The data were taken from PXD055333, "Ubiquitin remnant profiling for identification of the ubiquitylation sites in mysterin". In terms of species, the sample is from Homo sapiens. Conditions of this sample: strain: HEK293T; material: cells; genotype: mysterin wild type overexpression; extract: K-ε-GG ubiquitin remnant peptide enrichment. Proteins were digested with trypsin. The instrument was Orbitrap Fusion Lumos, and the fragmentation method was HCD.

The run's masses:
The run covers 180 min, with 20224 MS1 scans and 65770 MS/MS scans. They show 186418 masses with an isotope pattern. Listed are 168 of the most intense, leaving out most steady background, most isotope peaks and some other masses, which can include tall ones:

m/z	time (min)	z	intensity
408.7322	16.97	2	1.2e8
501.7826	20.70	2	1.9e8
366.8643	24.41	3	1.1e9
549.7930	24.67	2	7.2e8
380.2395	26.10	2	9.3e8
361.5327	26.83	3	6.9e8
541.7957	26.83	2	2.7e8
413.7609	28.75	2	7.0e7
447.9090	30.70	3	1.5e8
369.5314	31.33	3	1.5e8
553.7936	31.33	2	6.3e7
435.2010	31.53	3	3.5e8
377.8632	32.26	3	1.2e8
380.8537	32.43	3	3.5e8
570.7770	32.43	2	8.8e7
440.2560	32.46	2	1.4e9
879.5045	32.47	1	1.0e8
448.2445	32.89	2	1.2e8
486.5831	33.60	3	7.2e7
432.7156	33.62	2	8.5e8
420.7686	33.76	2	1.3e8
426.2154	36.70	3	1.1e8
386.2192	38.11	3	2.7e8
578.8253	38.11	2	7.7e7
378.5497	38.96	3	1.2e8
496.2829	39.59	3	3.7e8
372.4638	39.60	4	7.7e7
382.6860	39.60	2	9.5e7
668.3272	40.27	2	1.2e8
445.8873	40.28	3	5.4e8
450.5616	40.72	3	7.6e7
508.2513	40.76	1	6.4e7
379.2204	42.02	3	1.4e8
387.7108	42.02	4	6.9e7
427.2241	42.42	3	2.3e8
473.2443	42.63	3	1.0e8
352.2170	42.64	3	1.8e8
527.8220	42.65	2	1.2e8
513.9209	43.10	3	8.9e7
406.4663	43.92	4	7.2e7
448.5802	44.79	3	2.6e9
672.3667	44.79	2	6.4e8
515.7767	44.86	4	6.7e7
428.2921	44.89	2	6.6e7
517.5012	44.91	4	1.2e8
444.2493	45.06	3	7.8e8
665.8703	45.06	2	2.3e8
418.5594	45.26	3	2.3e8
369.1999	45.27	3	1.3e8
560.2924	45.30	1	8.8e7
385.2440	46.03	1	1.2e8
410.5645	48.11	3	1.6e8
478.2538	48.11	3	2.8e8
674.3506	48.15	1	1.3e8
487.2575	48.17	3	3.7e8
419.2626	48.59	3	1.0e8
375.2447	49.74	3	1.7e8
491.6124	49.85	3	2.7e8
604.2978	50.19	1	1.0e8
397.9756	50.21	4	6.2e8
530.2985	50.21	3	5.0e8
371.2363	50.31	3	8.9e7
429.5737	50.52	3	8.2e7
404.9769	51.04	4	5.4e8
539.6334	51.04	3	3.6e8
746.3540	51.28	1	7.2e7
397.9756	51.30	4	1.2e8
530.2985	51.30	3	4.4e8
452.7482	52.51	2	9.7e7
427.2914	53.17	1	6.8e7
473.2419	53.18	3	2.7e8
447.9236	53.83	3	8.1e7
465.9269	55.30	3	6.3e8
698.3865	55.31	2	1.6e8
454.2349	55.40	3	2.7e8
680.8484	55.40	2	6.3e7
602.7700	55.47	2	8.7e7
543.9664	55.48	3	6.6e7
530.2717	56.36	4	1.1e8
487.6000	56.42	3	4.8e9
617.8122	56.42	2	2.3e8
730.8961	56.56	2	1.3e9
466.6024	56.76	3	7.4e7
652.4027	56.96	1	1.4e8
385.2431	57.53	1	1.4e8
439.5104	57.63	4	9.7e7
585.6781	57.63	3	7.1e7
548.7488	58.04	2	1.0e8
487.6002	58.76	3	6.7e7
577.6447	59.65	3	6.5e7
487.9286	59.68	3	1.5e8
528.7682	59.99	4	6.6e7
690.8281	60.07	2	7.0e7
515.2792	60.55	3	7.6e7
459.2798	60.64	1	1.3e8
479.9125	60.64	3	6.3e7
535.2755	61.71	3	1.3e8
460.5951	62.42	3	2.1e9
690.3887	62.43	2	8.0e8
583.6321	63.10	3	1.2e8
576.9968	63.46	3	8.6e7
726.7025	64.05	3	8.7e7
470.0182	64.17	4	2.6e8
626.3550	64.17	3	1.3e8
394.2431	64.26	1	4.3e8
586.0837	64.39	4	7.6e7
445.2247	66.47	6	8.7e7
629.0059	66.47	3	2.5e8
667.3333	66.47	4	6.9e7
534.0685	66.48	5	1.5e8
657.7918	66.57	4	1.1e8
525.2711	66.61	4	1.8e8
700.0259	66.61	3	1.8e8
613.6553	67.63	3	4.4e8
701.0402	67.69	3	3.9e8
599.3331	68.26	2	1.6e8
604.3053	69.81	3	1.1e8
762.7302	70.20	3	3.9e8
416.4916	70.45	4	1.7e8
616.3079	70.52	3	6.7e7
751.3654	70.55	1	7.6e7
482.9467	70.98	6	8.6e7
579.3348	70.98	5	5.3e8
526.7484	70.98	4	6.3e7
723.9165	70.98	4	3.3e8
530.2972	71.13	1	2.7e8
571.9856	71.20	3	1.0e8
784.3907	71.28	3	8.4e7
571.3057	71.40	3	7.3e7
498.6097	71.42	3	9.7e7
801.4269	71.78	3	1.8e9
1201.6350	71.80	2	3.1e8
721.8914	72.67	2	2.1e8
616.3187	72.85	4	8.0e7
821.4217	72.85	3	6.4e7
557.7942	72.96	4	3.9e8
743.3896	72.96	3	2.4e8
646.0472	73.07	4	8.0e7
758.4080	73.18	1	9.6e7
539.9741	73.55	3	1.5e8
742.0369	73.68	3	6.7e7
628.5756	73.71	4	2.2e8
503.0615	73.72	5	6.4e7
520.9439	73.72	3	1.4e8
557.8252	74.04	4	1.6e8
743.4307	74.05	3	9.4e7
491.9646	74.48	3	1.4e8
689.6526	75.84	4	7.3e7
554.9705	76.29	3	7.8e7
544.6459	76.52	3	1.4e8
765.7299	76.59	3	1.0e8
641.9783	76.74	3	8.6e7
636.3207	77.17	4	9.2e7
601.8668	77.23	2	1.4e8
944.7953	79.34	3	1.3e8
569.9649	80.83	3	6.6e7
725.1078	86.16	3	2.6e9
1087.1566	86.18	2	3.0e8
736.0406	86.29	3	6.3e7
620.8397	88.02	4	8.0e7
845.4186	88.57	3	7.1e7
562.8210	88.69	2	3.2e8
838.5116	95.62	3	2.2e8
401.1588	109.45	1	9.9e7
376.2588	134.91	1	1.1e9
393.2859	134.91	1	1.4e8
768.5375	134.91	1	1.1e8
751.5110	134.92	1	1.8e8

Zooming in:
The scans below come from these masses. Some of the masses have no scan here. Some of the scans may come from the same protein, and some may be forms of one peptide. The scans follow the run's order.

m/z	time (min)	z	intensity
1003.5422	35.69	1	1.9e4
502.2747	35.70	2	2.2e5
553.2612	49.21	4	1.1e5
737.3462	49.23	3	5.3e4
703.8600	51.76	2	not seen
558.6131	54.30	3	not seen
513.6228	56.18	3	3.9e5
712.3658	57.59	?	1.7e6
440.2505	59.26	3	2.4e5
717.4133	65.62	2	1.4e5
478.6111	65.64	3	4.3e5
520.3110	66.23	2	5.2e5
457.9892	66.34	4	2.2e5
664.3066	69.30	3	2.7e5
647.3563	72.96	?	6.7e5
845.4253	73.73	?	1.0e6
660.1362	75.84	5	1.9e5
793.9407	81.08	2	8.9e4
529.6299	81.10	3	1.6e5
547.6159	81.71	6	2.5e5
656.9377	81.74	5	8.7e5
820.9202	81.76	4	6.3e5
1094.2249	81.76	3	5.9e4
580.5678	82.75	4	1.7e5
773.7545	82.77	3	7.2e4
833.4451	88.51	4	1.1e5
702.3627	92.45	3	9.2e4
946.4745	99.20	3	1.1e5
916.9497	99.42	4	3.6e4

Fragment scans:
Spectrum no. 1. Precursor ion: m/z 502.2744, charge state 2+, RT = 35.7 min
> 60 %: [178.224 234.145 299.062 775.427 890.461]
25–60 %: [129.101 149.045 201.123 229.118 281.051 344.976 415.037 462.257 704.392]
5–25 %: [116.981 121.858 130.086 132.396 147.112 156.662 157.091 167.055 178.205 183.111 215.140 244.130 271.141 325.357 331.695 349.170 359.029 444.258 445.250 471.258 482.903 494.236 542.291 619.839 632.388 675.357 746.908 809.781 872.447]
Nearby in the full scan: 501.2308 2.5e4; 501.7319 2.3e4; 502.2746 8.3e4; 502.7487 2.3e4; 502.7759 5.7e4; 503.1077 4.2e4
Rank 1: LDAK[GG]IDSK - 0.99
Ion assignments: y1-H2O (129.101), y1-NH3 (130.086), y1 (147.112), a2 (201.123), b2 (229.118), y2 (234.145), y3 (349.170), y4 (462.257), int K[GG]ID (471.258), b4 (542.291), y5 (704.392), y6 (775.427), y7-H2O (872.447), y7 (890.461)

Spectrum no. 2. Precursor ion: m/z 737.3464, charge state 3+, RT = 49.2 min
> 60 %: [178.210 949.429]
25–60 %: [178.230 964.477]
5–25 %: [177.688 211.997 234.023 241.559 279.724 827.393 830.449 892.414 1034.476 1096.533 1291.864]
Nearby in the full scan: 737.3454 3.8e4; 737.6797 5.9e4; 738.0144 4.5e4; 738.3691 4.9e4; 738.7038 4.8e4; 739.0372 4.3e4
Rank 1: AAGIDEQENWHEGK[GG]ENIR - 0.90
Ion assignments: y12++ (827.393), y6 (830.449), y14++ (949.429), y16++ (1034.476), y8 (1096.533)

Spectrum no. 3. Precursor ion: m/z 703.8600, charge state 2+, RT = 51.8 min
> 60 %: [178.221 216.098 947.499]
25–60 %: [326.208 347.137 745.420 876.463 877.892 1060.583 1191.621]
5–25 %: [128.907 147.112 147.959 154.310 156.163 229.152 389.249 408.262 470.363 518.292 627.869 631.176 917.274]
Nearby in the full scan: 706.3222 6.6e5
Rank 1: SQMLAMNIEK[GG]K - 0.98
Ion assignments: y1 (147.112), b2 (216.098), b3 (347.137), y2 (389.249), y3 (518.292), y5 (745.420), y6 (876.463), y7 (947.499), y8 (1060.583), y9 (1191.621)

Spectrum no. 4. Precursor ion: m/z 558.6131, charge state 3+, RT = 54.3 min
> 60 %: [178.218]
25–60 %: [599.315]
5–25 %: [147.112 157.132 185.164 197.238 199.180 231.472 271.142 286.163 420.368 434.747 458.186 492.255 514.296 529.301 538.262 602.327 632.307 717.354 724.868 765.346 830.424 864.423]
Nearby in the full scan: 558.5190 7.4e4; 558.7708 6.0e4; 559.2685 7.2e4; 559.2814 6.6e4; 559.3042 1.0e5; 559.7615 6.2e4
Rank 1: K[GG]GEGLPNFDNNNIK - 0.90
Ion assignments: y1 (147.112), y9++ (538.262), b5 (599.315), y5 (602.327), y6 (717.354), y7 (864.423)

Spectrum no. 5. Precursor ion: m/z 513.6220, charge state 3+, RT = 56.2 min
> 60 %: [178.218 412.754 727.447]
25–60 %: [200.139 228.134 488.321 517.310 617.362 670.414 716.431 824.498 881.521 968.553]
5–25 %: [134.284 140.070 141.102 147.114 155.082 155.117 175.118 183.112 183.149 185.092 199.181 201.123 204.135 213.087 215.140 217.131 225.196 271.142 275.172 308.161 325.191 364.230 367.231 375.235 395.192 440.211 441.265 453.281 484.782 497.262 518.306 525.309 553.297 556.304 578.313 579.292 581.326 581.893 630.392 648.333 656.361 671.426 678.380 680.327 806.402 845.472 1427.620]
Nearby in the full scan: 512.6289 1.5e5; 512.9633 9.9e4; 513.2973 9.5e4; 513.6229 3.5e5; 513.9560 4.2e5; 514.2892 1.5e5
Rank 1: ETLNISGPPLK[GG]AGK - 0.99
Ion assignments: y1 (147.114), int GP (155.082), int IS-H2O (183.112), int LN-CO (200.139), int IS (201.123), y2 (204.135), b2-H2O (213.087), int TL (215.140), int LN (228.134), y3 (275.172), y6++ (364.230), y7++ (412.754), b4-H2O (440.211), y8++ (441.265), int PLK[GG] (453.281), y9++ (484.782), y4 (517.310), b5-H2O (553.297), y5 (630.392), y6 (727.447), y7 (824.498), y8 (881.521), y9 (968.553)

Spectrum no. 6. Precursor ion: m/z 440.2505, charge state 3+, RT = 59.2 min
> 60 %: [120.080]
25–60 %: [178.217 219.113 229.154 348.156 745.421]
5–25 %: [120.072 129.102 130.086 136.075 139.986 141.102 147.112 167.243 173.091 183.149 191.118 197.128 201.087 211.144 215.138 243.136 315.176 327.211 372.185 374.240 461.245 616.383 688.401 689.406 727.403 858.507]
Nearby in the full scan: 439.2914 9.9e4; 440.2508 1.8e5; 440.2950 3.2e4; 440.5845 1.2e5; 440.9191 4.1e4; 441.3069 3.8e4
Rank 1: FAEIIEK[GG]NLK - 0.99
Ion assignments: imm F (120.080), y1-H2O (129.102), y1-NH3 (130.086), y1 (147.112), int AE-CO (173.091), a2 (191.118), int AE (201.087), int EI-CO (215.138), b2 (219.113), int EI (243.136), b3 (348.156), y3 (374.240), b4 (461.245), y4 (616.383), y5-H2O (727.403), y5 (745.421), y6 (858.507)

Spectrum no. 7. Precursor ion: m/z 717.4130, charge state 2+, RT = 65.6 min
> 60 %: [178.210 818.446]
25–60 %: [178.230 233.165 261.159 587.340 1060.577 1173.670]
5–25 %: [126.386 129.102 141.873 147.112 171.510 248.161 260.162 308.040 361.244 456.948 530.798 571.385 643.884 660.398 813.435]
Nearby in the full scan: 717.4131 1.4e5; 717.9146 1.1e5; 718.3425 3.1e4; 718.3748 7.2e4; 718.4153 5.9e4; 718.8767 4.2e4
Rank 1: FLLK[GG]SC[Carbamidomethyl]PLLTK - 0.99
Ion assignments: y1-H2O (129.102), y1 (147.112), a2 (233.165), y2 (248.161), b2 (261.159), y3 (361.244), y8++ (530.798), y5 (571.385), y9++ (587.340), y10++ (643.884), y7 (818.446), y8 (1060.577), y9 (1173.670)

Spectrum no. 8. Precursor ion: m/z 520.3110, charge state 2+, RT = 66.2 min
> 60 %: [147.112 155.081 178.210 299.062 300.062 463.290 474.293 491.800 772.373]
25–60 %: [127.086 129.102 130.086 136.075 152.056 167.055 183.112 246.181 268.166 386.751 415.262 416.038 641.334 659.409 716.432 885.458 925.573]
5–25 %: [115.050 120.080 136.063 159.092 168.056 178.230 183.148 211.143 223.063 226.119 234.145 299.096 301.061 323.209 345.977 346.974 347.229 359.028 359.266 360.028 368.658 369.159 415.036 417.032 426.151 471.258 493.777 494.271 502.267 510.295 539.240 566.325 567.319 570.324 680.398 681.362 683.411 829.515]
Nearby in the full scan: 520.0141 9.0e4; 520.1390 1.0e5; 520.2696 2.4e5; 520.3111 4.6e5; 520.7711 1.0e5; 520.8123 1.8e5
Rank 1: [Gln->pyro-Glu]-QVLK[GG]DLVK - 0.99
Ion assignments: y1-H2O (129.102), y1-NH3 (130.086), y1 (147.112), a2 (183.112), y2 (246.181), y3 (359.266), y6++ (415.262), int LK[GG]D (471.258), y4 (474.293), b4 (566.325), int VLK[GG]D (570.324), b5 (681.362), y5 (716.432), y6 (829.515)

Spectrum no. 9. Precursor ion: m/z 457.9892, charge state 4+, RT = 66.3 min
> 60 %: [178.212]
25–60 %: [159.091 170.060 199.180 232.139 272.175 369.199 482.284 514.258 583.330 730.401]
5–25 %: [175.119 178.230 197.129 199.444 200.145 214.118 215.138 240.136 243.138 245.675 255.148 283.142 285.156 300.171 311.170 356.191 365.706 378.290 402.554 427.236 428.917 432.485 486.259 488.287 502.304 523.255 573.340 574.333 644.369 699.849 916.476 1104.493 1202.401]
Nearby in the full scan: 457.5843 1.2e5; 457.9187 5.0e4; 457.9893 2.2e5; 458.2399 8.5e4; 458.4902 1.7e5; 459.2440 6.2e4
Rank 1: WLIEK[GG]EGEFTLHGR - 0.99
Ion assignments: imm W (159.091), y1 (175.119), int TL-H2O (197.129), int TL (215.138), y2 (232.139), a2 (272.175), b2 (300.171), y6++ (365.706), y3 (369.199), y4 (482.284), y9-H2O++ (514.258), y9++ (523.255), y5 (583.330), y11-H2O++ (699.849), y6 (730.401)

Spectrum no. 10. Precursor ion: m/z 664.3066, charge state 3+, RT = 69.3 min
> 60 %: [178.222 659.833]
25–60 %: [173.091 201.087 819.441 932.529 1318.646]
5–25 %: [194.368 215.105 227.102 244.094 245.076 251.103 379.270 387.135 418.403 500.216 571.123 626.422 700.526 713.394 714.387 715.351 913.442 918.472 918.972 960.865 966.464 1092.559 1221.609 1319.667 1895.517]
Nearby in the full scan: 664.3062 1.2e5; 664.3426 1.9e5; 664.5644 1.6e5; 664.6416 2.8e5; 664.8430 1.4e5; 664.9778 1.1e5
Rank 1: AEEDVEPEC[Carbamidomethyl]IMEK[GG]VAK - 0.65; alternatively AEEDVEPEC[Carbamidomethyl]IMEKVAK[GG] - 0.25
These differ only in where the modification sits.
Ion assignments (top candidate): a2 (173.091), b2 (201.087), int DV (215.105), int EP (227.102), int ED (245.076), int PEC[Carbamidomethyl] (387.135), int PEC[Carbamidomethyl]I (500.216), y10++ (659.833), y11-H2O++ (715.351), y6 (819.441), y7 (932.529), y8 (1092.559), y9 (1221.609), y10 (1318.646)

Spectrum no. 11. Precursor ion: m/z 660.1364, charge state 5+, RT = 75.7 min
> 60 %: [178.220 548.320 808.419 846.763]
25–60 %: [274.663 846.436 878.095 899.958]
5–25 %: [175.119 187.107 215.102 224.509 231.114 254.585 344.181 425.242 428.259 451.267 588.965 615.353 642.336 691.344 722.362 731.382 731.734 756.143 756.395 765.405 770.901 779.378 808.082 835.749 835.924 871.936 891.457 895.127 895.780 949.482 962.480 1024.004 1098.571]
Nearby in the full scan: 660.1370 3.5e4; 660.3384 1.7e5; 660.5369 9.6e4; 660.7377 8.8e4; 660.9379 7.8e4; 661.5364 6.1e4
Rank 1: EFVTHPK[GG]WAHLDIAGVM[Oxidation]TNKDEVPYLR - 0.50; alternatively EFVTHPKWAHLDIAGVM[Oxidation]TNK[GG]DEVPYLR - 0.10; alternatively anything else - 0.40
These differ only in where the modification sits.
Ion assignments (top candidate): y1 (175.119), y4++ (274.663), y3 (451.267), y4 (548.320), y11++ (691.344), b11-NH3++ (722.362), b12-H2O++ (779.378), b13-H2O++ (835.924), b14-NH3++ (871.936), y7 (891.457), y22+++ (895.127), b15-H2O++ (899.958)

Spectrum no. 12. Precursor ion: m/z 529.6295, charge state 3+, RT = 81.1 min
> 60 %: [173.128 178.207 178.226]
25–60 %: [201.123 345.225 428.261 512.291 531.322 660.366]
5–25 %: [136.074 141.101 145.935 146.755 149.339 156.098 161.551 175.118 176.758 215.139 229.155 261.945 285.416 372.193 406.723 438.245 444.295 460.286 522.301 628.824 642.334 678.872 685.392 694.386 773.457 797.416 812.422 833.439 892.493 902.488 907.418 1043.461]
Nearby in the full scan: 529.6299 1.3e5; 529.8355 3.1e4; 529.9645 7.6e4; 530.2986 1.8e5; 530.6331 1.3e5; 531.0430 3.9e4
Rank 1: SLLEK[GG]ELESVGIR - 0.99
Ion assignments: a2 (173.128), y1 (175.118), b2 (201.123), y3 (345.225), y4 (444.295), y5 (531.322), y10-NH3++ (628.824), y6 (660.366), b5 (685.392), y7 (773.457), b6-NH3 (797.416), y8 (902.488)

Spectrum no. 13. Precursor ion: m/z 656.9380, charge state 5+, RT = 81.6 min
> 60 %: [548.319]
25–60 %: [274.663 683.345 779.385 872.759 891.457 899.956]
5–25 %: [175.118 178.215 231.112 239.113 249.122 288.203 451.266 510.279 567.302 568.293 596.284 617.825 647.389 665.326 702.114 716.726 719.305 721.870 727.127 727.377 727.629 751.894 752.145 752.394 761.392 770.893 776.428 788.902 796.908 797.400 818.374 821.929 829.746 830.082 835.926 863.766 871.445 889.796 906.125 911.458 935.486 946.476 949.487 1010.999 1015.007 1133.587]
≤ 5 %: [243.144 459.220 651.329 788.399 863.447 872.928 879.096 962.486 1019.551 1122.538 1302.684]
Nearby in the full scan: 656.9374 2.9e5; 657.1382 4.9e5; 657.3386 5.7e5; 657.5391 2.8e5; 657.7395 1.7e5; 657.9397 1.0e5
Rank 1: EFVTHPK[GG]WAHLDIAGVMTNKDEVPYLR - 0.99
Ion assignments: y1 (175.118), int TH (239.113), int NK (243.144), a2 (249.122), y4++ (274.663), y2 (288.203), y3 (451.266), b4-H2O (459.220), y8++ (510.279), y4 (548.319), y9++ (567.302), b5-H2O (596.284), y10++ (617.825), y5 (647.389), b10-H2O++ (665.326), y11++ (683.345), b11-H2O++ (721.870), y13++ (761.392), y6 (776.428), b12-H2O++ (779.385), y14++ (796.908), b20+++ (797.400), b13-H2O++ (835.926), b14-H2O++ (871.445), y22+++ (889.796), y7 (891.457), b15-H2O++ (899.956), y23+++ (935.486), b16-H2O++ (949.487), b17-H2O++ (1015.007), y8 (1019.551), b8-NH3 (1122.538), y9 (1133.587)

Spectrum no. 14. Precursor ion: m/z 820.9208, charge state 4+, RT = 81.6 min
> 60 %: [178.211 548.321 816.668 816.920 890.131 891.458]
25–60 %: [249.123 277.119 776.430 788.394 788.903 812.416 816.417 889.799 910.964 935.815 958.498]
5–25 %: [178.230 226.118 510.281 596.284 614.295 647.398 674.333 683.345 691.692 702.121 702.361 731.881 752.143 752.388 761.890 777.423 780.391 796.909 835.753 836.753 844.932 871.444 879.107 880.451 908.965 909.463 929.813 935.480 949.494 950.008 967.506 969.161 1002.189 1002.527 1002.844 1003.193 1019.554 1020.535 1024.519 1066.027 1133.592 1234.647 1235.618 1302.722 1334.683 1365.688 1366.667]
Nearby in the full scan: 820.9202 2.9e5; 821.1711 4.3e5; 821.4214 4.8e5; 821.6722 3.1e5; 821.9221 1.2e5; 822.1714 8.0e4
Same neutral mass as scan 13, in a different charge state and at about the same time. Shared peaks include scan 13's y7, y8, y8++, y9, y11++, y14++, y22+++ and y23+++.
Rank 1: EFVTHPK[GG]WAHLDIAGVMTNKDEVPYLR - 0.99
Ion assignments: a2 (249.123), b2 (277.119), y8++ (510.281), y4 (548.321), b5-H2O (596.284), b5 (614.295), b10++ (674.333), y11++ (683.345), y13-H2O++ (752.388), y6 (776.430), b12++ (788.394), b12++ iso1 (788.903), y14++ (796.909), parent-H2O++++ (816.417), parent-NH3++++ (816.668), parent-NH3++++ iso1 (816.920), b21+++ (835.753), b13++ (844.932), b14-H2O++ (871.444), b14++ (880.451), y22+++ (889.799), y22+++ iso1 (890.131), y7 (891.458), b15++ (908.965), b15++ iso1 (909.463), y16++ (910.964), y23+++ (935.480), y23+++ iso1 (935.815), b16-H2O++ (949.494), b16++ (958.498), y17++ (967.506), y24+++ (969.161), y25+++ (1002.189), y8-NH3 (1002.527), y8 (1019.554), b18-NH3++ (1066.027), y9 (1133.592), y10 (1234.647), y11 (1365.688)

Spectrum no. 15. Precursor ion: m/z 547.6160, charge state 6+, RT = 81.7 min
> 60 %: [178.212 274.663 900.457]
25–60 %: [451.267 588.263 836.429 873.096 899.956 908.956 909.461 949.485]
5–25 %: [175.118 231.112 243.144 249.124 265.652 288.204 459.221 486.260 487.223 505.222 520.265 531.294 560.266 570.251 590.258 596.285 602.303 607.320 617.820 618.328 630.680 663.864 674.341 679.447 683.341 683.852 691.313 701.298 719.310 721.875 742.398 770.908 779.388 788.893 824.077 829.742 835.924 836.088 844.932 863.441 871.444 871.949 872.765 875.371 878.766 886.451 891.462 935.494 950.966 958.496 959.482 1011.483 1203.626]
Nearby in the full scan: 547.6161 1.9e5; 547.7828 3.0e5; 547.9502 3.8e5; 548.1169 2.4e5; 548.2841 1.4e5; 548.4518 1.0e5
The same neutral mass as scan 13, at another charge and at about the same time. Recurring here: scan 13's y1, y2, y3, y4++, y7, y10++, y11++ and y23+++.
Rank 1: EFVTHPK[GG]WAHLDIAGVMTNKDEVPYLR - 0.90
Ion assignments: y1 (175.118), int NK (243.144), a2 (249.124), y4++ (274.663), y2 (288.204), y3 (451.267), b4-H2O (459.221), y4-NH3 (531.294), b5-H2O (596.285), y10++ (617.820), b10++ (674.341), y11++ (683.341), b11-H2O++ (721.875), b12-H2O++ (779.388), b13-H2O++ (835.924), b13-NH3++ (836.429), b13++ (844.932), b14-H2O++ (871.444), b14-NH3++ (871.949), b22+++ (878.766), y7 (891.462), b15-H2O++ (899.956), b15-NH3++ (900.457), b15++ (908.956), b15++ iso1 (909.461), y23+++ (935.494), b16-H2O++ (949.485), b16++ (958.496)

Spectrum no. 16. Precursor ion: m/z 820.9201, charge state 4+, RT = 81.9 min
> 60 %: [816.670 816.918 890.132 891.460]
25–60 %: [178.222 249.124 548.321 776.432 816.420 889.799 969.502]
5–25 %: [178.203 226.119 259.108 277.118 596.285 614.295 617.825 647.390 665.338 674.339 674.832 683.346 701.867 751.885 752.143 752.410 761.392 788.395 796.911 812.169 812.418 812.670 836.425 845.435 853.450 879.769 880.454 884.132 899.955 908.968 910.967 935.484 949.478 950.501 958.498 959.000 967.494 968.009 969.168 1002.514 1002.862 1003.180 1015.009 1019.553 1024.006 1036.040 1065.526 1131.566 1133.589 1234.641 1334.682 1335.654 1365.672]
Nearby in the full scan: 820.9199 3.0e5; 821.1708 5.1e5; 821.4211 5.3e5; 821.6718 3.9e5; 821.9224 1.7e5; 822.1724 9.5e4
Same neutral mass as scan 15, at another charge and at about the same time. Recurring here: that scan's b10++, b15++, b16++, y7, y10++, y11++ and y23+++.
Rank 1: EFVTHPK[GG]WAHLDIAGVMTNKDEVPYLR - 0.99
Ion assignments: a2 (249.124), b2-H2O (259.108), b2 (277.118), y4 (548.321), b5-H2O (596.285), b5 (614.295), y10++ (617.825), y5 (647.390), b10-H2O++ (665.338), b10++ (674.339), y11-NH3++ (674.832), y11++ (683.346), y13++ (761.392), y6 (776.432), b12++ (788.395), y14++ (796.911), parent-H2O++++ (816.420), parent-NH3++++ (816.670), parent-NH3++++ iso1 (816.918), b13-NH3++ (836.425), y15++ (853.450), b14++ (880.454), y22+++ (889.799), y22+++ iso1 (890.132), y7 (891.460), b15-H2O++ (899.955), b15++ (908.968), y16++ (910.967), y23+++ (935.484), b16++ (958.498), y17-NH3++ (959.000), y24+++ (969.168), y24+++ iso1 (969.502), b17-H2O++ (1015.009), y8 (1019.553), b17++ (1024.006), y18++ (1036.040), b18-H2O++ (1065.526), b19++ (1131.566), y9 (1133.589), y10 (1234.641), y11 (1365.672)

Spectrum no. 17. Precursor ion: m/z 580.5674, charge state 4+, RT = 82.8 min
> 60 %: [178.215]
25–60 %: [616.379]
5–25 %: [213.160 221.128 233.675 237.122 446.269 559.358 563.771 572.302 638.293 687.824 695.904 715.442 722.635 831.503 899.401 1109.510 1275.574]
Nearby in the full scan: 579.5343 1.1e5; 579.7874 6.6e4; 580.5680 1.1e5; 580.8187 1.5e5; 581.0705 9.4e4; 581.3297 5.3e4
Rank 1: TFYGLHQDFPSVVLVGLGK[GG]K - 0.85; alternatively anything else - 0.15
Ion assignments: int VL (213.160), a2 (221.128), y3 (446.269), y4 (559.358), y5 (616.379), b11-H2O++ (638.293), b12-H2O++ (687.824), y6 (715.442), b9 (1109.510), b11-H2O (1275.574)

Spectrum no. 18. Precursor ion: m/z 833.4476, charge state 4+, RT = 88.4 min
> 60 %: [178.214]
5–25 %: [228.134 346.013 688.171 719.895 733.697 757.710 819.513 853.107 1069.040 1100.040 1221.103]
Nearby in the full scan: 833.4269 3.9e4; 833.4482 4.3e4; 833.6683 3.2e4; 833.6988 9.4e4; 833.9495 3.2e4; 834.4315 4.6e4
Rank 1: LNLPINIIGLAPLC[Carbamidomethyl]ENM[Oxidation]PSGK[GG]ANKPGDVVR - 0.40; alternatively LNLPINIIGLAPLC[Carbamidomethyl]ENM[Oxidation]PSGKANK[GG]PGDVVR - 0.15; alternatively anything else - 0.45
These differ only in where the modification sits.
Ion assignments (top candidate): b2 (228.134), y13++ (719.895), y19+++ (733.697), y19++ (1100.040)

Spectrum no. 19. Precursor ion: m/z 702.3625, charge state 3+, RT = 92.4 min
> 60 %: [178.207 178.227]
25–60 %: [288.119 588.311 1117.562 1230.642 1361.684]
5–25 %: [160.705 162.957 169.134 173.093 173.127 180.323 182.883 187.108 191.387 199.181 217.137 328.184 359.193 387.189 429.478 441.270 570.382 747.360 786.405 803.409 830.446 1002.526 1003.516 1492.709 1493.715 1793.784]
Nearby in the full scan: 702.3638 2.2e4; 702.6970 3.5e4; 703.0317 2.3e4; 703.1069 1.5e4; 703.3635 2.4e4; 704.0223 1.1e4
Rank 1: TADVIIMMLDATK[GG]GEVQR - 0.99
Ion assignments: b2 (173.093), b3 (288.119), a4 (359.193), b4 (387.189), int DVII (441.270), y5 (588.311), y13++ (803.409), y6 (830.446), y8 (1002.526), y9 (1117.562), y10 (1230.642), y11 (1361.684), y12 (1492.709), y12 iso1 (1493.715)

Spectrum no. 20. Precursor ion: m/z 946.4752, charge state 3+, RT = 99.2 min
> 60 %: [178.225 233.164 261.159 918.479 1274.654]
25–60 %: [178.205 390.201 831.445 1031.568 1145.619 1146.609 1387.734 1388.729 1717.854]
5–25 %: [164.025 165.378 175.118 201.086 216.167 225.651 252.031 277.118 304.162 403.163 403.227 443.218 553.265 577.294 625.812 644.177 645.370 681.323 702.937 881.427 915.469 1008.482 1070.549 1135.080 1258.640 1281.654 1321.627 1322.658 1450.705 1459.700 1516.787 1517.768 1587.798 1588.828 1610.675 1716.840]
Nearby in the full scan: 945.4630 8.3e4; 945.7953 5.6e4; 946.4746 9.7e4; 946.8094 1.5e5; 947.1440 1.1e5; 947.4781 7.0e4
Rank 1: LFEYQQAQLEAEIENLSWK[GG]VER - 0.99
Ion assignments: y1 (175.118), int EA (201.086), a2 (233.164), b2 (261.159), int FE (277.118), y2 (304.162), b3 (390.201), y3 (403.227), b4 (553.265), y4 (645.370), b5 (681.323), y5 (831.445), y14++ (915.469), y6 (918.479), b8 (1008.482), y7 (1031.568), y17-NH3++ (1070.549), y8 (1145.619), b20-H2O++ (1258.640), y9 (1274.654), b11 (1321.627), y10 (1387.734), y10 iso1 (1388.729), b12 (1450.705), y11 (1516.787), y12 (1587.798), y13 (1716.840), y13 iso1 (1717.854)

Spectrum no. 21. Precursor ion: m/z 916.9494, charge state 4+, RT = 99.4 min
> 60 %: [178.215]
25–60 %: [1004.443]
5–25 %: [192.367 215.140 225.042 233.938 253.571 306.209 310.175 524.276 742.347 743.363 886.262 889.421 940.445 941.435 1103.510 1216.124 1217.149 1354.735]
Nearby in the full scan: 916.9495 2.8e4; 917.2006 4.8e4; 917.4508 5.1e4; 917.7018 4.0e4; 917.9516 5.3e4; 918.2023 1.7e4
Rank 1: EIYNEK[GG]ELLQGKLDLLSDTNMVDFAM[Oxidation]DVYK - 0.35; alternatively EIYNEKELLQGK[GG]LDLLSDTNMVDFAM[Oxidation]DVYK - 0.25; alternatively anything else - 0.40
These differ only in where the modification sits.
Ion assignments (top candidate): a2 (215.140), y2 (310.175), y4 (524.276), y6 (742.347), y7 (889.421), y8-CH4SO (940.445), y8 (1004.443), y9 (1103.510), b20++ (1216.124)

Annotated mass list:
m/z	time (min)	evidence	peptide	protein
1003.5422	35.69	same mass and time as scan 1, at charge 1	LDAK[GG]IDSK	EIF3E
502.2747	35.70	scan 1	LDAK[GG]IDSK	EIF3E
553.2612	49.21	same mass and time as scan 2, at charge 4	AAGIDEQENWHEGK[GG]ENIR	LAP3
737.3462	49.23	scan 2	AAGIDEQENWHEGK[GG]ENIR	LAP3
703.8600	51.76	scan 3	SQMLAMNIEK[GG]K	EIF3E
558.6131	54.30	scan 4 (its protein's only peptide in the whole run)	K[GG]GEGLPNFDNNNIK	DNAJB11 (rests on one peptide)
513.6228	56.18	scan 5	ETLNISGPPLK[GG]AGK	LAP3
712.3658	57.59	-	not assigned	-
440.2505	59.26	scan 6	FAEIIEK[GG]NLK	LAP3
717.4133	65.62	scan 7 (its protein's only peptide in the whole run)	FLLK[GG]SC[Carbamidomethyl]PLLTK	ABHD2 (rests on one peptide)
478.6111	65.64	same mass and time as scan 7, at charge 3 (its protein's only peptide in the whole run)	FLLK[GG]SC[Carbamidomethyl]PLLTK	ABHD2 (rests on one peptide)
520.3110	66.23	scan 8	[Gln->pyro-Glu]-QVLK[GG]DLVK	EIF3E
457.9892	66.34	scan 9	WLIEK[GG]EGEFTLHGR	NSMCE1
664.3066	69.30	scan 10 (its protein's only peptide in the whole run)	AEEDVEPEC[Carbamidomethyl]IMEK[GG]VAK (site uncertain)	DBNL (rests on one peptide)
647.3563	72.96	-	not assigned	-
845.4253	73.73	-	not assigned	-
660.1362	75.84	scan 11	EFVTHPK[GG]WAHLDIAGVM[Oxidation]TNKDEVPYLR (uncertain)	LAP3, if the peptide is right
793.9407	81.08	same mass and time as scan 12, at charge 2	SLLEK[GG]ELESVGIR	DRG2
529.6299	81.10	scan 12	SLLEK[GG]ELESVGIR	DRG2
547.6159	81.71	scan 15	EFVTHPK[GG]WAHLDIAGVMTNKDEVPYLR	LAP3
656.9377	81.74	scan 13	EFVTHPK[GG]WAHLDIAGVMTNKDEVPYLR	LAP3
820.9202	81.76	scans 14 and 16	EFVTHPK[GG]WAHLDIAGVMTNKDEVPYLR	LAP3
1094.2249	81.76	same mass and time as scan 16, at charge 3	EFVTHPK[GG]WAHLDIAGVMTNKDEVPYLR	LAP3
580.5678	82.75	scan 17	TFYGLHQDFPSVVLVGLGK[GG]K	LAP3
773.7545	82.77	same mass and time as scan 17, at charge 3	TFYGLHQDFPSVVLVGLGK[GG]K	LAP3
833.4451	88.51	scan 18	LNLPINIIGLAPLC[Carbamidomethyl]ENM[Oxidation]PSGK[GG]ANKPGDVVR (only a guess)	LAP3, if the peptide is right
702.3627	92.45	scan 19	TADVIIMMLDATK[GG]GEVQR	DRG2
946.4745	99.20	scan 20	LFEYQQAQLEAEIENLSWK[GG]VER	ARIH2
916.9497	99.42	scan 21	EIYNEK[GG]ELLQGKLDLLSDTNMVDFAM[Oxidation]DVYK (only a guess)	EIF3E, if the peptide is right

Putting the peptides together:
- Scans 1, 3 and 8: 3 peptides of Eukaryotic translation initiation factor 3 subunit E (EIF3E, P60228). These scans cover residues 272-279, 380-387 and 415-425 of its 445 residues. Scan 21 may belong here too.
- Scans 2, 5, 6, 13, 14, 15, 16 and 17: 5 peptides of Cytosol aminopeptidase (LAP3, P28838). These scans cover residues 69-82, 85-122, 215-224 and 470-496 of its 519 residues. Scans 11 and 18 may belong here too.
- Scans 12 and 19: 2 peptides of Developmentally-regulated GTP-binding protein 2 (DRG2, P55039). These scans cover residues 139-169 of its 364 residues.